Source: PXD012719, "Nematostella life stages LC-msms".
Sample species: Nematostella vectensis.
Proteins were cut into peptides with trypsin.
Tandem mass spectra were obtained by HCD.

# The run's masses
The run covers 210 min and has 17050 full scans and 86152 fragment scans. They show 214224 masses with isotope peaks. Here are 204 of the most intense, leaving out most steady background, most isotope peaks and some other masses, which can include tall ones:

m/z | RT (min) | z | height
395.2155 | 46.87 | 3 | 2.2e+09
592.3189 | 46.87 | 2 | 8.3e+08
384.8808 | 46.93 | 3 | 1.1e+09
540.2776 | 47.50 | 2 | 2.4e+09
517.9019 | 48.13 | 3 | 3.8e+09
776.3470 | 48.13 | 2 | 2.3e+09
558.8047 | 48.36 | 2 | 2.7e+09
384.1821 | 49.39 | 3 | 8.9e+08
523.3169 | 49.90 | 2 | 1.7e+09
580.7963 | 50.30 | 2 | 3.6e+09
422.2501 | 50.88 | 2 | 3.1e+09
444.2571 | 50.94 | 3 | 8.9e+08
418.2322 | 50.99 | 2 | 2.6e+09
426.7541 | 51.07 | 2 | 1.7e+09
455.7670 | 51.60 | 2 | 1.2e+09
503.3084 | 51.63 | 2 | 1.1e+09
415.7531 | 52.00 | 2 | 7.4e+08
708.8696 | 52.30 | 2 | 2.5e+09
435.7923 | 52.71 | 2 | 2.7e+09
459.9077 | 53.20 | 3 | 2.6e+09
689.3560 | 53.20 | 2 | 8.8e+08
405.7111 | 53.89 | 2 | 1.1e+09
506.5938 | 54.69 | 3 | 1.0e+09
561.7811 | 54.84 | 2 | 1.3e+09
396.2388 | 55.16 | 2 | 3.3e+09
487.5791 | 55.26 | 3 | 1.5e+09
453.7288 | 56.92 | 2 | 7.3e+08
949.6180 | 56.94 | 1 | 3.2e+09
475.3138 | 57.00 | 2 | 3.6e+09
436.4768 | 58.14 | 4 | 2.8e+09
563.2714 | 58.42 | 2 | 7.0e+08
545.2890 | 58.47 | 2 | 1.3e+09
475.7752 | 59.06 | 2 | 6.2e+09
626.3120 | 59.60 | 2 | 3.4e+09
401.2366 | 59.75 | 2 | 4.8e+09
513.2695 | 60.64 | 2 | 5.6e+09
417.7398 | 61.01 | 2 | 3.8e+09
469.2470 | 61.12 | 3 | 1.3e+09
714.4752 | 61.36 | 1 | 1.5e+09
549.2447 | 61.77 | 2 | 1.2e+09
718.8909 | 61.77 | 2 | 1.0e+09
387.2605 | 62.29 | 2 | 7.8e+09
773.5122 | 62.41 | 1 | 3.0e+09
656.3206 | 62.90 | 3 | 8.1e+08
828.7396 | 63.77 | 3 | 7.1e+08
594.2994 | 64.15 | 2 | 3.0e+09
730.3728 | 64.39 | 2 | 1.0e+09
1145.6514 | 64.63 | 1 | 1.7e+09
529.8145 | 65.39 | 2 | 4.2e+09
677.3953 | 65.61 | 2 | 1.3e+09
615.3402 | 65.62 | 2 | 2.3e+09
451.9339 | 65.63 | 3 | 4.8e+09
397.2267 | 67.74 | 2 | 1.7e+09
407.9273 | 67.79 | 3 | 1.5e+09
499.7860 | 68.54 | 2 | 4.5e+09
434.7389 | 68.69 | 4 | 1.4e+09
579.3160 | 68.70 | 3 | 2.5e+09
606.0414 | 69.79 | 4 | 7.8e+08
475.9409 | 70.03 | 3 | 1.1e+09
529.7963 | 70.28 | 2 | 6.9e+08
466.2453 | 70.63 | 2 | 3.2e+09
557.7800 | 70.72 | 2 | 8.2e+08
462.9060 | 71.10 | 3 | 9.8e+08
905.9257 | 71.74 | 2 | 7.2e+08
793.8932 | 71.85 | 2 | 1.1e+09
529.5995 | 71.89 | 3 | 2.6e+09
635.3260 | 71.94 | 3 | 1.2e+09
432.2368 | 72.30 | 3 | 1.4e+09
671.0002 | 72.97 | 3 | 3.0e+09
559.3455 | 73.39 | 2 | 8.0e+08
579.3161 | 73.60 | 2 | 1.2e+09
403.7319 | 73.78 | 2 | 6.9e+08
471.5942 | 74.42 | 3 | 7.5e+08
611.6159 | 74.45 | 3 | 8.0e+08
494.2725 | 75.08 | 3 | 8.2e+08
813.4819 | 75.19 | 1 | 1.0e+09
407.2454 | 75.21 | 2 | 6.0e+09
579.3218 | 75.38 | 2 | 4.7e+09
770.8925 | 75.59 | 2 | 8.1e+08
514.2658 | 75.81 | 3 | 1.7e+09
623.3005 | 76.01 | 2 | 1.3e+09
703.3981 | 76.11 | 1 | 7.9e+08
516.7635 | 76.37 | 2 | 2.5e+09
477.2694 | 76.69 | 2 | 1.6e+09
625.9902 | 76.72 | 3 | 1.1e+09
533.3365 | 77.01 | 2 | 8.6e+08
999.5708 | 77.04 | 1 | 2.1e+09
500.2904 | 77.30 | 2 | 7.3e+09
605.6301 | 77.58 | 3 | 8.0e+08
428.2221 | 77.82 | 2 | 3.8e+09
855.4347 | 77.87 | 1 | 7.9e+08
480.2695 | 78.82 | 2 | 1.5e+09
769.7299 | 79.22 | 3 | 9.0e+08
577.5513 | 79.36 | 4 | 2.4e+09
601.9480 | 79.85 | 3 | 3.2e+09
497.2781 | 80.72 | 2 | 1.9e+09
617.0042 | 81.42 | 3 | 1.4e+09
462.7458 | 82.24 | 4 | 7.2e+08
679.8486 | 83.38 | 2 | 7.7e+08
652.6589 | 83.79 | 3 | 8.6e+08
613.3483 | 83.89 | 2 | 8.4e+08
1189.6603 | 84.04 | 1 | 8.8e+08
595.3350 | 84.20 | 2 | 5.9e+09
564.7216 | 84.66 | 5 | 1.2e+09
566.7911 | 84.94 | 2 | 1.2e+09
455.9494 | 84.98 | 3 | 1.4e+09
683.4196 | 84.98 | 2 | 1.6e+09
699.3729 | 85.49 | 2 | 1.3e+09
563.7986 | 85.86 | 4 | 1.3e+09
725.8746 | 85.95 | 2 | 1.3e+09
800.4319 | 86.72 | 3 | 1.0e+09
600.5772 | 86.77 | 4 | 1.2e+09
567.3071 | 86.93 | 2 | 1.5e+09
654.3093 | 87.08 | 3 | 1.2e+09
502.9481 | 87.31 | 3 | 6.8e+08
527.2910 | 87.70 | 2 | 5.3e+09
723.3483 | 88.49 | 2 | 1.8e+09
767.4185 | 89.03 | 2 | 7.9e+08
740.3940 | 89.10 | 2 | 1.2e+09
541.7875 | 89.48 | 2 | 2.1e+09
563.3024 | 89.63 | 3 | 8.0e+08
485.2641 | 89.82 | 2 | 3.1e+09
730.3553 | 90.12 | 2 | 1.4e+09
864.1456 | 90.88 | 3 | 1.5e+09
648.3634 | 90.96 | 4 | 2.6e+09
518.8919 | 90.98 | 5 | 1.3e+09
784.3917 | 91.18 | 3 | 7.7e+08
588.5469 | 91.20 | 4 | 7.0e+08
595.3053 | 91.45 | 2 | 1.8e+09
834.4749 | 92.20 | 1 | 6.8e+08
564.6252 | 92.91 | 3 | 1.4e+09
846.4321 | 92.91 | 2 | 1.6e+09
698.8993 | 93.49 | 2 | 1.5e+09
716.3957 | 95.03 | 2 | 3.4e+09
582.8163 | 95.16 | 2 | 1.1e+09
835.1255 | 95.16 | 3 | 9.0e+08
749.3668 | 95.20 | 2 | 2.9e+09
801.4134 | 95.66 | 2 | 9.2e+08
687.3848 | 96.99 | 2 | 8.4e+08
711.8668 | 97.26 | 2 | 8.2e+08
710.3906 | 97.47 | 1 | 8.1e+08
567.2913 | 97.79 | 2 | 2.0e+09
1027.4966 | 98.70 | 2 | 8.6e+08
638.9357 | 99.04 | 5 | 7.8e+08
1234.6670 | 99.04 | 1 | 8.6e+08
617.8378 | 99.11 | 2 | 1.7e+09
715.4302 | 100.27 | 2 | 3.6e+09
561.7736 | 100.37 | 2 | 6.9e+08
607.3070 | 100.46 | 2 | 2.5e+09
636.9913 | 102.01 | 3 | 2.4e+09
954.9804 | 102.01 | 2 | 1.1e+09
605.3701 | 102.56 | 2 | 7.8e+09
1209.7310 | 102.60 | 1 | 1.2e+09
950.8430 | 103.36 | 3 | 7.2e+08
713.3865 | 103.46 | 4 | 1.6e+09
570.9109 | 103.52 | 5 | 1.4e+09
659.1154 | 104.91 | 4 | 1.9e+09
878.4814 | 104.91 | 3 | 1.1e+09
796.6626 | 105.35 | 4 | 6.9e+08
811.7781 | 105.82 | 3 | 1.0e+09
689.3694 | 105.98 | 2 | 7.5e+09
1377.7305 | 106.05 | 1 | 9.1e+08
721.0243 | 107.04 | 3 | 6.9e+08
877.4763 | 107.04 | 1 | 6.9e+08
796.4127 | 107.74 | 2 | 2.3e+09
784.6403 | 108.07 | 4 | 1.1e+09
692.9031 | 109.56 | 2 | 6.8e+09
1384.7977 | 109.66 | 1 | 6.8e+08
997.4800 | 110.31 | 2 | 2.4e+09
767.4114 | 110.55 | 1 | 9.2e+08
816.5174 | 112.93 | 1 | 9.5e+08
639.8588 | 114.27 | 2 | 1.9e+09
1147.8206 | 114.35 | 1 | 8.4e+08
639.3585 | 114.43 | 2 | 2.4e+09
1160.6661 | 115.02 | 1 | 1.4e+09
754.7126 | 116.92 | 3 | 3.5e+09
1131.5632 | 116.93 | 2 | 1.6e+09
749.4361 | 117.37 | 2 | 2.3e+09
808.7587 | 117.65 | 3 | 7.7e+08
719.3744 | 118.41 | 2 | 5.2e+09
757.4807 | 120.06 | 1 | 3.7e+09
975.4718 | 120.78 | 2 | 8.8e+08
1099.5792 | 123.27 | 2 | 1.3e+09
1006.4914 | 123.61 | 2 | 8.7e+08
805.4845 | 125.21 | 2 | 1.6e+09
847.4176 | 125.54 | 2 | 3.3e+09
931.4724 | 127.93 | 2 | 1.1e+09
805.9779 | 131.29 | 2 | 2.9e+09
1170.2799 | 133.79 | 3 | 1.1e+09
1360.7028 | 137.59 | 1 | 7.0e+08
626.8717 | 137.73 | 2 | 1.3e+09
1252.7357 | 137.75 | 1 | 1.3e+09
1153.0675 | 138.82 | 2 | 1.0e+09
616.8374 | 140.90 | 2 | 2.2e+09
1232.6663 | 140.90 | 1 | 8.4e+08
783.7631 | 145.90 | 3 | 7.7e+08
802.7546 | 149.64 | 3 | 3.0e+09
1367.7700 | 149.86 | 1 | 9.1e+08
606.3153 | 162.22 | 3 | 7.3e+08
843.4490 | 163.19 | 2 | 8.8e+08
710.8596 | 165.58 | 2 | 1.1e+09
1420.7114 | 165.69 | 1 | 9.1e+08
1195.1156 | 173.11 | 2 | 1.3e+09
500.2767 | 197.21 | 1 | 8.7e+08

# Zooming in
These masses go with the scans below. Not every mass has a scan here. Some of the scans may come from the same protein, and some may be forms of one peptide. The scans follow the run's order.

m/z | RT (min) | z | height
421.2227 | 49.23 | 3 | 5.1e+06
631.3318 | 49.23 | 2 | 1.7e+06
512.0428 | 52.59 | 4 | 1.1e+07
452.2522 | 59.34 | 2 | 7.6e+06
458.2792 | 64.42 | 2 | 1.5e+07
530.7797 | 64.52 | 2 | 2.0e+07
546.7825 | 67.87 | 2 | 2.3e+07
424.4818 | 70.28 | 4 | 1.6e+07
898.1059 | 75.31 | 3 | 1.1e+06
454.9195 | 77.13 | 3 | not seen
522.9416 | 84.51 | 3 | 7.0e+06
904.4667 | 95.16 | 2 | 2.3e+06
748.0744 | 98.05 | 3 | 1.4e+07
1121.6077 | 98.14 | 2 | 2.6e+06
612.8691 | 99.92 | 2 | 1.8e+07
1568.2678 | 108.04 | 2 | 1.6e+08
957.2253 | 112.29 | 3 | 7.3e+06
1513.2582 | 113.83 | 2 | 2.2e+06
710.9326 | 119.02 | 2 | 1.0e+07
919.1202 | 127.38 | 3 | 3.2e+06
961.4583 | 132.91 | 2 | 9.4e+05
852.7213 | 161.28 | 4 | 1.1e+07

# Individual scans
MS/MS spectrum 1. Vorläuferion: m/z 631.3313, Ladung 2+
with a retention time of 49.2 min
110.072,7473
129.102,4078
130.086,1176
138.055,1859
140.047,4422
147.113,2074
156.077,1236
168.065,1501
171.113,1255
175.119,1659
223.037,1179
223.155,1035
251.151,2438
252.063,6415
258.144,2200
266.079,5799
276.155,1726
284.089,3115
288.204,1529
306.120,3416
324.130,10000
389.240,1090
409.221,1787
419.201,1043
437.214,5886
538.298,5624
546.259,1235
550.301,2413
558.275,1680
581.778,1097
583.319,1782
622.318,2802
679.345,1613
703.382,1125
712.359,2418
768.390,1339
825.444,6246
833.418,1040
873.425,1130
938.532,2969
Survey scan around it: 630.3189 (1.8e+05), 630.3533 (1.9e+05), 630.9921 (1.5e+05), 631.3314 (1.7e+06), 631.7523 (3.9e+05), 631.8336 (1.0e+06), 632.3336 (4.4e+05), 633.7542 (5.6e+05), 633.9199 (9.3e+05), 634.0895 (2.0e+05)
Match: ADHLLEGHLEK (99%)
Peaks accounted for: imm. H (110.072) | y1-H2O (129.102) | y1-NH3 (130.086) | y1 (147.113) | HL-CO internal (223.155) | HL internal (251.151) | y2-H2O (258.144) | y2 (276.155) | b3-H2O (306.120) | b3 (324.130) | y3 (389.240) | a4 (409.221) | b4-H2O (419.201) | b4 (437.214) | y9²⁺ (538.298) | b5 (550.301) | b10²⁺ (558.275) | y5 (583.319) | prec-H2O²⁺ (622.318) | b6 (679.345) | y6 (712.359) | y7 (825.444) | b8 (873.425) | y8 (938.532)

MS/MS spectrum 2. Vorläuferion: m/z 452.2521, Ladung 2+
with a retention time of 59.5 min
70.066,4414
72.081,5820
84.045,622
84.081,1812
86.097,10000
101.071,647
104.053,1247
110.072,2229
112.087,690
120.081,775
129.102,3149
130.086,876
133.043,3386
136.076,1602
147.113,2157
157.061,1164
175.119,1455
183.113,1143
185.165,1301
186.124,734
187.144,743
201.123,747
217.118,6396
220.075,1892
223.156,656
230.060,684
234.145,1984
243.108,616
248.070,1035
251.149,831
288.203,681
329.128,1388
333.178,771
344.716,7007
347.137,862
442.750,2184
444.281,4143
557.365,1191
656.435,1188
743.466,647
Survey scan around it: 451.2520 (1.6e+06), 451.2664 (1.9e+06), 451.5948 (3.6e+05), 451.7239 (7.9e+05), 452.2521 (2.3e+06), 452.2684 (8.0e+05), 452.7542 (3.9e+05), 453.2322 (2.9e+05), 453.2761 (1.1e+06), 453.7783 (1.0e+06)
Match: C(cam)SVLPLSK (99%)
Peaks accounted for: imm. P (70.066) | imm. V (72.081) | imm. K-NH3 (84.081) | imm. L/I (86.097) | y1-H2O (129.102) | y1-NH3 (130.086) | a1 (133.043) | y1 (147.113) | LS-H2O internal (183.113) | LS internal (201.123) | y2-NH3 (217.118) | a2 (220.075) | b2-H2O (230.060) | y2 (234.145) | b2 (248.070) | b3-H2O (329.128) | b3 (347.137) | y4 (444.281) | y5 (557.365) | y6 (656.435) | y7 (743.466)

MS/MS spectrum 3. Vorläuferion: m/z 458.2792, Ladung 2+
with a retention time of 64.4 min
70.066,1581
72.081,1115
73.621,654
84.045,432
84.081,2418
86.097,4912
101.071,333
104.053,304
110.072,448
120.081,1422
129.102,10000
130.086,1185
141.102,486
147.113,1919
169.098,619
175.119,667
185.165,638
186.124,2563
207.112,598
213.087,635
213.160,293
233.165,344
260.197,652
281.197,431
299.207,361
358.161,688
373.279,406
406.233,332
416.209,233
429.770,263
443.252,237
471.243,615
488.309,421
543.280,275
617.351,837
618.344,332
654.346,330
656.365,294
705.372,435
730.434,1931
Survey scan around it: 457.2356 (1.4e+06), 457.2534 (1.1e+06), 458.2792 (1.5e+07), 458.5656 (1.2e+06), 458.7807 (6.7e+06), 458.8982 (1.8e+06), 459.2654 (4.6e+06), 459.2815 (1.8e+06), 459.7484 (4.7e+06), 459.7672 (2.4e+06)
Match: GKLEDLLK (99%)
Peaks accounted for: imm. E-H2O (84.045) | imm. K-NH3 (84.081) | imm. L/I (86.097) | y1-H2O (129.102) | y1-NH3 (130.086) | y1 (147.113) | b2-NH3 (169.098) | b2 (186.124) | y2 (260.197) | b3-H2O (281.197) | b3 (299.207) | LED internal (358.161) | y3 (373.279) | y7²⁺ (429.770) | LEDL internal (471.243) | y4 (488.309) | b5 (543.280) | y5 (617.351) | b6 (656.365) | y6 (730.434)

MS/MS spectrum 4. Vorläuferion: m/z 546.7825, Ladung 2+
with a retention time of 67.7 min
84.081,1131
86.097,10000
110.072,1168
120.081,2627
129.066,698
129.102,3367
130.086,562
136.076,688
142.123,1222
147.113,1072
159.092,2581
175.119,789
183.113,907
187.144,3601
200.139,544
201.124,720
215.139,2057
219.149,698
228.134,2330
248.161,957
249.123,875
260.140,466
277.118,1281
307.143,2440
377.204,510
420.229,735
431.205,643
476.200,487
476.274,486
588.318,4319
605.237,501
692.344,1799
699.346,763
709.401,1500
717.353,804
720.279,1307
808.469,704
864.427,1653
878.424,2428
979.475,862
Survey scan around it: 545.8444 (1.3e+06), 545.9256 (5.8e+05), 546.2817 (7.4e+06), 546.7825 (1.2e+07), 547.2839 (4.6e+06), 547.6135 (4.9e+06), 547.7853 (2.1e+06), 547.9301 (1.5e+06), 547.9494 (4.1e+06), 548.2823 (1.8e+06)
Match: ITWSEVETK (99%)
Peaks accounted for: imm. K-NH3 (84.081) | imm. L/I (86.097) | y1-H2O (129.102) | y1-NH3 (130.086) | y1 (147.113) | imm. W (159.092) | a2 (187.144) | b2 (215.139) | y2 (248.161) | y3 (377.204) | y7-NH3²⁺ (431.205) | y4 (476.274) | y6 (692.344) | y7 (878.424) | y8 (979.475)

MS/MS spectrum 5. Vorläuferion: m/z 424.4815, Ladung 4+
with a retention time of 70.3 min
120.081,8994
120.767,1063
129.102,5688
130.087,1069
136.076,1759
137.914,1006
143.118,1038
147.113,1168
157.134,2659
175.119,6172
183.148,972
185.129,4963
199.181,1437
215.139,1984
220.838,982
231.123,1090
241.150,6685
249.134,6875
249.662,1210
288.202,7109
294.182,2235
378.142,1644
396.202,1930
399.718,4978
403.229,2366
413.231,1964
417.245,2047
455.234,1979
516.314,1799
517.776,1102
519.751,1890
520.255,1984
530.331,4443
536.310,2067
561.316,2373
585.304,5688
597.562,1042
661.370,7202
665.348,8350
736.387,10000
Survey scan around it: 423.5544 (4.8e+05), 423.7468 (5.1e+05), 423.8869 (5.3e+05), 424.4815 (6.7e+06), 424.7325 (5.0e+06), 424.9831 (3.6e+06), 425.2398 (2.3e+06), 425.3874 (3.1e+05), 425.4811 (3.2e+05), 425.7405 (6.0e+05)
Match: KHFILEEHMLEIR (99%)
Peaks accounted for: imm. F (120.081) | y1 (175.119) | b2-NH3 (249.134) | y2 (288.202) | b3-NH3 (396.202) | y6²⁺ (399.718) | b3 (413.231) | y3 (417.245) | y7-H2O²⁺ (455.234) | b8²⁺ (517.776) | y8-H2O²⁺ (519.751) | y8-H2O²⁺ 13C (520.255) | y4 (530.331) | y9²⁺ (585.304) | y5 (661.370)

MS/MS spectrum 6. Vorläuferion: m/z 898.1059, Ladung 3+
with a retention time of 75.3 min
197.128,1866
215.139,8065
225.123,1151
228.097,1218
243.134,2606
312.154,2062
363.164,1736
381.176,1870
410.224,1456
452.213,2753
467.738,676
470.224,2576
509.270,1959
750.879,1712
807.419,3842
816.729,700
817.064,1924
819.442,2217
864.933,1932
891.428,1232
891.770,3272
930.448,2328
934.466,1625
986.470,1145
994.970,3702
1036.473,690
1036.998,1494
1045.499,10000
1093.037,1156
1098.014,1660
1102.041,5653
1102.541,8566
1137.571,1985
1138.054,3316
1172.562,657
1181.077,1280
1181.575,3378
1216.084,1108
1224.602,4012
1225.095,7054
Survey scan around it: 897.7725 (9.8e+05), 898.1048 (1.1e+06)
Match: ELSSALTEMDISHKVDDSSGSIGRR as its M+2 isotope (99%)
Peaks accounted for: a2 (215.139) | b2-H2O (225.123) | b2 (243.134) | b3-H2O (312.154) | y8²⁺ (410.224) | y9²⁺ (467.738) | b5-H2O (470.224) | y14²⁺ (750.879) | y15²⁺ (807.419) | y23³⁺ (816.729) | y23³⁺ 13C (817.064) | y8 (819.442) | y16²⁺ (864.933) | prec-H2O³⁺ (891.428) | prec-NH3³⁺ (891.770) | y17²⁺ (930.448) | y9 (934.466) | y18-NH3²⁺ (986.470) | y18²⁺ (994.970) | y19²⁺ (1045.499) | y20-H2O²⁺ (1093.037) | y20²⁺ (1102.041) | y20²⁺ 13C (1102.541) | y22²⁺ (1181.077) | y22²⁺ 13C (1181.575) | y23-NH3²⁺ (1216.084) | y23²⁺ (1224.602) | y23²⁺ 13C (1225.095)

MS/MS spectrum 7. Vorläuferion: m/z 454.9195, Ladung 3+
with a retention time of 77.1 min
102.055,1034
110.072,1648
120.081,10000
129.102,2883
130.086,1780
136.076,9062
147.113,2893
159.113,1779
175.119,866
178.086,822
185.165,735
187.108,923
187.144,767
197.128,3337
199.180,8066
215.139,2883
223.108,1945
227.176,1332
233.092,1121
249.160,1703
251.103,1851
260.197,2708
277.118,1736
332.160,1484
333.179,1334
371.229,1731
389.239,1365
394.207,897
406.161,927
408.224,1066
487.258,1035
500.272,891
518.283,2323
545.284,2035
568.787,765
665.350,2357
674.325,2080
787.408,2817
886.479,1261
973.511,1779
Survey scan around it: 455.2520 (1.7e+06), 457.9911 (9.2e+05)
Match: IIYSVLEHNFK (99%)
Peaks accounted for: imm. E (102.055) | imm. H (110.072) | imm. F (120.081) | y1-H2O (129.102) | y1-NH3 (130.086) | imm. Y (136.076) | y1 (147.113) | SV-CO internal (159.113) | SV internal (187.108) | a2 (199.180) | YS-CO internal (223.108) | b2 (227.176) | YS-H2O internal (233.092) | YS internal (251.103) | y6²⁺ (394.207) | y3 (408.224) | y8²⁺ (487.258) | y4 (545.284) | y9²⁺ (568.787) | y5 (674.325) | y6 (787.408) | y7 (886.479) | y8 (973.511)

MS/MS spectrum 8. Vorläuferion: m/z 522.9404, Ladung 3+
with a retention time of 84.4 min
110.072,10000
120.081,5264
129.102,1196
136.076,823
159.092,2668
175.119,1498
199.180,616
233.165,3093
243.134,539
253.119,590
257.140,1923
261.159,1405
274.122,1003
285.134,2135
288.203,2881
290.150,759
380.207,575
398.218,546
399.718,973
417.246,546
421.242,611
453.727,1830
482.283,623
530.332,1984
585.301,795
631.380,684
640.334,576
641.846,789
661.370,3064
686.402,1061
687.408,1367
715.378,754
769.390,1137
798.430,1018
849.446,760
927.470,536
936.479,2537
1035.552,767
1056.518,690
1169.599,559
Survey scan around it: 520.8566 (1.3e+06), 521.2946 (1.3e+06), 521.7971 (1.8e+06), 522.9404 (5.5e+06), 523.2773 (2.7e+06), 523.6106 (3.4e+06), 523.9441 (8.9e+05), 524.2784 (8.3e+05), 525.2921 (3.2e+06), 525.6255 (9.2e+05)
Compared with scan 5, this peptide measures about 128.10 Da lighter. The peaks in common include scan 5's y1, y2, y3, y4, y5, y6²⁺ and y9²⁺. Moved by the same mass, divided by the ion's charge: that scan's b3 to 285.134 (b2 here), b8²⁺ to 453.727 (b7²⁺ here).
Match: HFILEEHMLEIR (99%)
Peaks accounted for: imm. H (110.072) | imm. F (120.081) | y1 (175.119) | LE internal (243.134) | a2 (257.140) | b2 (285.134) | y2 (288.203) | b3-H2O (380.207) | b3 (398.218) | y6²⁺ (399.718) | y3 (417.246) | b7²⁺ (453.727) | y4 (530.332) | y9²⁺ (585.301) | y10²⁺ (641.846) | y5 (661.370) | y11²⁺ (715.378) | b6 (769.390) | y6 (798.430) | y7 (927.470) | y8 (1056.518) | y9 (1169.599)
Further peaks fit a co-eluting peptide: IFAAMVSSMDGAIKK [z=3] - b2 (261.159) | y6 (631.380) | y8 (849.446) | y9 (936.479) | y10 (1035.552)

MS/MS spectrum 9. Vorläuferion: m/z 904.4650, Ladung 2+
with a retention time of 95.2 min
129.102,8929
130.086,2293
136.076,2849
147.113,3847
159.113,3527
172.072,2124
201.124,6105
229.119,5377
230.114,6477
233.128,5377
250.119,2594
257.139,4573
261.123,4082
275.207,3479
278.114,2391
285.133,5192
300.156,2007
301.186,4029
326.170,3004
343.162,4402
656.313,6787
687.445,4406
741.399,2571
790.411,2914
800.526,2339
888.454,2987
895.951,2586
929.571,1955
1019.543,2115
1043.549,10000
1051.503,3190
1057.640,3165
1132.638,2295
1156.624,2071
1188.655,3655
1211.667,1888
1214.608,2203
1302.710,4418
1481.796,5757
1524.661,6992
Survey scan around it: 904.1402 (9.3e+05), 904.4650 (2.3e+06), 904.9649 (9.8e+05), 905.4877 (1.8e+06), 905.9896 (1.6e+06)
Match: IDNYNMQELGELIKK (99%)
Peaks accounted for: y1-H2O (129.102) | y1-NH3 (130.086) | imm. Y (136.076) | y1 (147.113) | a2 (201.124) | b2 (229.119) | y2 (275.207) | ELG internal (300.156) | b3 (343.162) | y6 (687.445) | y13²⁺ (790.411) | y7 (800.526) | prec-NH3²⁺ (895.951) | y8 (929.571) | y9 (1057.640) | y10 (1188.655) | y11 (1302.710)

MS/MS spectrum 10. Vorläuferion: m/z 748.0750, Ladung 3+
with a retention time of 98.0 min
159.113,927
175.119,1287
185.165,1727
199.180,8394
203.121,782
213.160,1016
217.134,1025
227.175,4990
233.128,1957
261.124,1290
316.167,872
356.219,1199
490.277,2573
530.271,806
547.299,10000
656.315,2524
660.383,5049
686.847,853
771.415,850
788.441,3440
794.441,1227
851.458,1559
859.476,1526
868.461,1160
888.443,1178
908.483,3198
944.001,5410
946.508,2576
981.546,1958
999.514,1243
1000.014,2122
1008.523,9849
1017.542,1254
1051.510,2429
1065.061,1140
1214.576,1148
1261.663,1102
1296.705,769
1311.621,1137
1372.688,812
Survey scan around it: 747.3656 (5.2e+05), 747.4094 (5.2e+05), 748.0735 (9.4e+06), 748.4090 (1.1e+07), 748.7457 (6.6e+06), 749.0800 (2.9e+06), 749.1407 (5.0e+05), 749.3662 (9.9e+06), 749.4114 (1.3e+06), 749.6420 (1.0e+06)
Match: LLEANNGRLPFASAQIGPAFR (99%)
Peaks accounted for: y1 (175.119) | a2 (199.180) | b2 (227.175) | PFA internal (316.167) | b3 (356.219) | y4 (490.277) | y5-NH3 (530.271) | y5 (547.299) | y6 (660.383) | y7-NH3 (771.415) | y7 (788.441) | y15²⁺ (794.441) | y16²⁺ (851.458) | y8 (859.476) | b8 (868.461) | y17²⁺ (908.483) | y18²⁺ (944.001) | y9 (946.508) | b9 (981.546) | y19-H2O²⁺ (999.514) | y19-NH3²⁺ (1000.014) | y19²⁺ (1008.523) | y10 (1017.542) | y20²⁺ (1065.061) | y12 (1261.663) | b12 (1296.705)

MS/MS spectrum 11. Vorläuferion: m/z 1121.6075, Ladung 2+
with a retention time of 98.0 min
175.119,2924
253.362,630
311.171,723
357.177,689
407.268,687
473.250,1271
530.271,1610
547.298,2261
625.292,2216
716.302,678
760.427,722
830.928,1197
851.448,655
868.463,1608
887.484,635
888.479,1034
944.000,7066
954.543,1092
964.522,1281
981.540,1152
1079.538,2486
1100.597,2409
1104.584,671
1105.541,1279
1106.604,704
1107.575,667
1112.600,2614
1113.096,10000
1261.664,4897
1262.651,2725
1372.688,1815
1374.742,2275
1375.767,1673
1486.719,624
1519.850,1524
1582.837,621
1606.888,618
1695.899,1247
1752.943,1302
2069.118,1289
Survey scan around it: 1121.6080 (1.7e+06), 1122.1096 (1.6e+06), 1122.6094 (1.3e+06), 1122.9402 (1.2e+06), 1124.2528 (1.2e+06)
The same neutral mass as scan 10, in a different charge state and at about the same time. Shared peaks include scan 10's b8, b9, y1, y5, y12, y16²⁺ and y18²⁺.
Match: LLEANNGRLPFASAQIGPAFR (90%)
Peaks accounted for: y1 (175.119) | y4-NH3 (473.250) | y5-NH3 (530.271) | y5 (547.298) | y16²⁺ (851.448) | b8 (868.463) | y18²⁺ (944.000) | b9-NH3 (964.522) | b9 (981.540) | prec-H2O²⁺ (1112.600) | prec-NH3²⁺ (1113.096) | y12 (1261.664) | y13 (1374.742) | b15 (1582.837) | b16 (1695.899) | b17 (1752.943)

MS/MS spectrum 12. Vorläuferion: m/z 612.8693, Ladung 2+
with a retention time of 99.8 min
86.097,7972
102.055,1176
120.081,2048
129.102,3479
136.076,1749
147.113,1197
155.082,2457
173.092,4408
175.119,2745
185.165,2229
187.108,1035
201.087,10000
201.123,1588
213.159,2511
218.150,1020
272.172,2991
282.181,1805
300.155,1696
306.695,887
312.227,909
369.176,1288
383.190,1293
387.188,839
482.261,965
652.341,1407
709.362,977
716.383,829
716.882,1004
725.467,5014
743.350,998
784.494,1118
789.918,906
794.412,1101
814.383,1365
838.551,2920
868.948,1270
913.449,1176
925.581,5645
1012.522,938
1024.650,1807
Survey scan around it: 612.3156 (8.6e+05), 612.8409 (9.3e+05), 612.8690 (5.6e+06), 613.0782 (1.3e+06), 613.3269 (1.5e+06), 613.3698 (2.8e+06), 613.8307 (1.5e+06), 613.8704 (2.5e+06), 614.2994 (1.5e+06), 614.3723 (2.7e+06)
Match: AEVSLLPQLVR (99%)
Peaks accounted for: imm. L/I (86.097) | imm. E (102.055) | a2 (173.092) | y1 (175.119) | LV-CO internal (185.165) | VS internal (187.108) | b2 (201.087) | SL internal (201.123) | LV internal (213.159) | b3 (300.155) | y5²⁺ (306.695) | b4-H2O (369.176) | b4 (387.188) | b5-H2O (482.261) | y6 (725.467) | y7 (838.551) | y8 (925.581) | y9 (1024.650)

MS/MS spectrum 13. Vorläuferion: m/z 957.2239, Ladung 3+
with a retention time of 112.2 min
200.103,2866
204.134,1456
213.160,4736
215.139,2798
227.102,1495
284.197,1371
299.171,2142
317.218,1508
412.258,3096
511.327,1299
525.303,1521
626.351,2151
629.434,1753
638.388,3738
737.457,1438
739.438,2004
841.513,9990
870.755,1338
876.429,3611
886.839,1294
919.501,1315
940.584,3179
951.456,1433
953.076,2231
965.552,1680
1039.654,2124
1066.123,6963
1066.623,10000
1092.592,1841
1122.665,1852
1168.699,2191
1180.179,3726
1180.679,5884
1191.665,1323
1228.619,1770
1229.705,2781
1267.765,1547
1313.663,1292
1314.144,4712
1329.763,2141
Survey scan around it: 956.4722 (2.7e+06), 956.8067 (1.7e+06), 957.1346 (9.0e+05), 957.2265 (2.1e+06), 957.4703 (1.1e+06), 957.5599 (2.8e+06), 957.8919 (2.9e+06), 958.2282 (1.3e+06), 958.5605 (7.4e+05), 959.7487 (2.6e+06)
Match: LVAQVDLPEPVKVDVVEVVPDKAILGK (99%)
Peaks accounted for: AQ internal (200.103) | y2 (204.134) | b2 (213.160) | PE internal (227.102) | b3 (284.197) | VAQ internal (299.171) | y3 (317.218) | b4 (412.258) | b5 (511.327) | PDKAI internal (525.303) | b6 (626.351) | y6 (629.434) | PVKVDV internal (638.388) | b7 (739.438) | y8 (841.513) | y9 (940.584) | y18²⁺ (953.076) | b18²⁺ (965.552) | y10 (1039.654) | y20²⁺ (1066.123) | y20²⁺ 13C (1066.623) | y21²⁺ (1122.665) | y11 (1168.699) | y22²⁺ (1180.179) | y22²⁺ 13C (1180.679) | y23²⁺ (1229.705) | y12 (1267.765)

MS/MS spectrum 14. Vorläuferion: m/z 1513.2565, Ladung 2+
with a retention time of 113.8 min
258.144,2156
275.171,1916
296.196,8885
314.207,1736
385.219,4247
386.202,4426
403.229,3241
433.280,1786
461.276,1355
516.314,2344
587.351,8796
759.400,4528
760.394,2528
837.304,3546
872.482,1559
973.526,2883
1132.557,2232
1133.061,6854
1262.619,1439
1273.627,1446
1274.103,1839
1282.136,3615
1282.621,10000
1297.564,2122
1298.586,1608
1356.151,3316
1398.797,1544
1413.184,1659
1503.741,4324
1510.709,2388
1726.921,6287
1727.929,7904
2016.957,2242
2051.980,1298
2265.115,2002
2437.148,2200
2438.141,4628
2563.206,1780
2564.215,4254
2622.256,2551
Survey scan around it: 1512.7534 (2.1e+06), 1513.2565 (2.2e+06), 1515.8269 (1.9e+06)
Match: VTLFPSDYQMDGRPAMQ(deam)ITLGDAIQQK as its M+1 isotope (80%); else VTLFPSDYQMDGRPAMQITLGDAIQQK as its M+2 isotope (10%)
Fragments explained for the first candidate: y2-NH3 (258.144) | y2 (275.171) | b3-H2O (296.196) | b3 (314.207) | y3-H2O (385.219) | y3-NH3 (386.202) | y3 (403.229) | a4 (433.280) | b4 (461.276) | y4 (516.314) | y5 (587.351) | y7 (759.400) | b7 (760.394) | y8 (872.482) | y9 (973.526) | y20²⁺ (1133.061) | y23-H2O²⁺ (1273.627) | y23-NH3²⁺ (1274.103) | y23²⁺ (1282.621) | b11 (1297.564) | y24²⁺ (1356.151) | prec-H2O²⁺ (1503.741) | b13 (1510.709) | y16 (1727.929) | b18 (2051.980) | y20 (2265.115) | b22 (2438.141) | y23 (2564.215) | b24 (2622.256)

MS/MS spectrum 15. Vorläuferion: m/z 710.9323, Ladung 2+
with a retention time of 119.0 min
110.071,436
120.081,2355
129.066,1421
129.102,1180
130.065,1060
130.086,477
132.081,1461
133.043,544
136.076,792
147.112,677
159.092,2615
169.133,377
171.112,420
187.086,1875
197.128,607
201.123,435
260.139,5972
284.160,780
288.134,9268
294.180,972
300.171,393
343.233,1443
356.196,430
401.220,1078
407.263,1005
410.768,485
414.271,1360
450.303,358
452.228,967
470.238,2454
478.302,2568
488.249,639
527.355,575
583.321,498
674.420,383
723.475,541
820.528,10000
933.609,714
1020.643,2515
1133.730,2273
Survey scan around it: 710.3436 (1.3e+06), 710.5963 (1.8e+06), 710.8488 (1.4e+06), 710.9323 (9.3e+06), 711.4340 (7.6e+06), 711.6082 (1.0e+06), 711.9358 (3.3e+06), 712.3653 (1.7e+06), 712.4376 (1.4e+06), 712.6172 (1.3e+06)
Match: TWLSLPPVIAPVK (99%)
Peaks accounted for: y1-H2O (129.102) | y1-NH3 (130.086) | y1 (147.112) | imm. W (159.092) | PV-CO internal (169.133) | PV internal (197.128) | LS internal (201.123) | a2 (260.139) | b2 (288.134) | PPV internal (294.180) | WL internal (300.171) | y3 (343.233) | b3 (401.220) | LPPV internal (407.263) | y8²⁺ (410.768) | y4 (414.271) | b4-H2O (470.238) | PPVIA internal (478.302) | b4 (488.249) | y5 (527.355) | b5-H2O (583.321) | y7 (723.475) | y8 (820.528) | y9 (933.609) | y10 (1020.643) | y11 (1133.730)

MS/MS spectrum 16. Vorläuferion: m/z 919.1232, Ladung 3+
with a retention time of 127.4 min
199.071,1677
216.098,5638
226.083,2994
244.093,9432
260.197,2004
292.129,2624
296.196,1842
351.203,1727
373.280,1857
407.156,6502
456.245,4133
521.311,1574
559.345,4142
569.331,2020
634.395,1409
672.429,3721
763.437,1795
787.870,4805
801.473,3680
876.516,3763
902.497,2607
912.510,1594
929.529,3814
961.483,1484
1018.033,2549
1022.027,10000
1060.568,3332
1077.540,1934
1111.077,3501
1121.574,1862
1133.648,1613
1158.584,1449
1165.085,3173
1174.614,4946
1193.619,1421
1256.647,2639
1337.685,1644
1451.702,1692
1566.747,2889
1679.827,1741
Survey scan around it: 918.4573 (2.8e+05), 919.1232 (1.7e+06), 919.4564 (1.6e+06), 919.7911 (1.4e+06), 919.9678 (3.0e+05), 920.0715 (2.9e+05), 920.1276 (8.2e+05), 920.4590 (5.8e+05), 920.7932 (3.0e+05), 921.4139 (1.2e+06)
Match: NEYQSVLNKIDNYNMQELGELIK (99%)
Peaks accounted for: a2 (216.098) | b2-H2O (226.083) | b2 (244.093) | y2 (260.197) | YQ internal (292.129) | y3 (373.280) | b3 (407.156) | y5 (559.345) | y6 (672.429) | y7 (801.473) | y8-NH3 (912.510) | y8 (929.529) | y16²⁺ (961.483) | y17²⁺ (1018.033) | y9 (1060.568) | y19²⁺ (1111.077) | y10 (1174.614) | y21²⁺ (1256.647) | y11 (1337.685) | y13 (1566.747) | y14 (1679.827)

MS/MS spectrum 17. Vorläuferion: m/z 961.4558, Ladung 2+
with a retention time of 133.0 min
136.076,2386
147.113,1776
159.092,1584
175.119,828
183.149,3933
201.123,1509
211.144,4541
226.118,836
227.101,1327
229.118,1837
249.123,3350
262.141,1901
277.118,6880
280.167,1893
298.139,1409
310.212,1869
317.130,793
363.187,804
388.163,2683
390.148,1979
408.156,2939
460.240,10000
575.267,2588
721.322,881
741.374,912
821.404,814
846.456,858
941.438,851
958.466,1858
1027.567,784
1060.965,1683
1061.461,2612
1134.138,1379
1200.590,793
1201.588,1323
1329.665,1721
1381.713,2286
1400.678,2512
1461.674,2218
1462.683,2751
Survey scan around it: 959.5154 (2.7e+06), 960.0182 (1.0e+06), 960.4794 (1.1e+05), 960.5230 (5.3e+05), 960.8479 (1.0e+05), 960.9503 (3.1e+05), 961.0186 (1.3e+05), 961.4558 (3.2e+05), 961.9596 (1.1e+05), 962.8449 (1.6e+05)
Match: EFMLAEIEHFVDPTDK as its M+1 isotope (99%)
Peaks accounted for: y1 (147.113) | a2 (249.123) | y2 (262.141) | b2 (277.118) | y3 (363.187) | b3-H2O (390.148) | b3 (408.156) | y4 (460.240) | y5 (575.267) | b6 (721.322) | y7 (821.404) | y8-NH3 (941.438) | y8 (958.466) | y10 (1200.590) | y10 13C (1201.588) | y12 (1400.678) | b12 (1461.674) | b12 13C (1462.683)

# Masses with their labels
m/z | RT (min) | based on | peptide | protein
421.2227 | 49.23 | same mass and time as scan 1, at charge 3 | ADHLLEGHLEK | Glycine--tRNA ligase (A7RRU7)
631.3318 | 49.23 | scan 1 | ADHLLEGHLEK | Glycine--tRNA ligase (A7RRU7)
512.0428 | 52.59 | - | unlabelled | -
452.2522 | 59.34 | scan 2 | C(cam)SVLPLSK | Glycine--tRNA ligase (A7RRU7)
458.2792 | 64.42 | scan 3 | GKLEDLLK | Glycine--tRNA ligase (A7RRU7)
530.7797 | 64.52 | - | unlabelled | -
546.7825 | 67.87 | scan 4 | ITWSEVETK | Glycine--tRNA ligase (A7RRU7)
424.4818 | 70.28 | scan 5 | KHFILEEHMLEIR | Glycine--tRNA ligase (A7RRU7)
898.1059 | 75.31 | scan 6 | ELSSALTEMDISHKVDDSSGSIGRR as its M+2 isotope | Glycine--tRNA ligase (A7RRU7)
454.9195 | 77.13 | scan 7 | IIYSVLEHNFK | Glycine--tRNA ligase (A7RRU7)
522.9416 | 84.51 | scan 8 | HFILEEHMLEIR | Glycine--tRNA ligase (A7RRU7)
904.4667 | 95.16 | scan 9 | IDNYNMQELGELIKK | Glycine--tRNA ligase (A7RRU7)
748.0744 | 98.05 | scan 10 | LLEANNGRLPFASAQIGPAFR | Glycine--tRNA ligase (A7RRU7)
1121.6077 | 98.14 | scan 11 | LLEANNGRLPFASAQIGPAFR | Glycine--tRNA ligase (A7RRU7)
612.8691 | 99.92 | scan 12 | AEVSLLPQLVR | Glycine--tRNA ligase (A7RRU7)
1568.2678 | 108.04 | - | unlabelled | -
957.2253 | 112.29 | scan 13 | LVAQVDLPEPVKVDVVEVVPDKAILGK | Glycine--tRNA ligase (A7RRU7)
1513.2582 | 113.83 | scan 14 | VTLFPSDYQMDGRPAMQ(deam)ITLGDAIQQK as its M+1 isotope (uncertain) | Glycine--tRNA ligase (A7RRU7)
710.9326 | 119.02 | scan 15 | TWLSLPPVIAPVK | Glycine--tRNA ligase (A7RRU7)
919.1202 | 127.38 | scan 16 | NEYQSVLNKIDNYNMQELGELIK | Glycine--tRNA ligase (A7RRU7)
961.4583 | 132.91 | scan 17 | EFMLAEIEHFVDPTDK as its M+1 isotope | Glycine--tRNA ligase (A7RRU7)
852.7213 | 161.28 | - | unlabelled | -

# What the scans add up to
- Scans 1, 2, 3, 4, 5, 6, 7, 8, 9, 10, 11, 12, 13, 14, 15, 16 and 17: 16 peptides of Glycine--tRNA ligase (NEMVEDRAFT_v1g162025, A7RRU7). These scans cover residues 68-75, 113-125, 160-170, 183-206, 257-277, 291-306, 319-345, 426-452, 531-541, 550-570, 580-604, 644-654 and 661-669 of its 681 residues.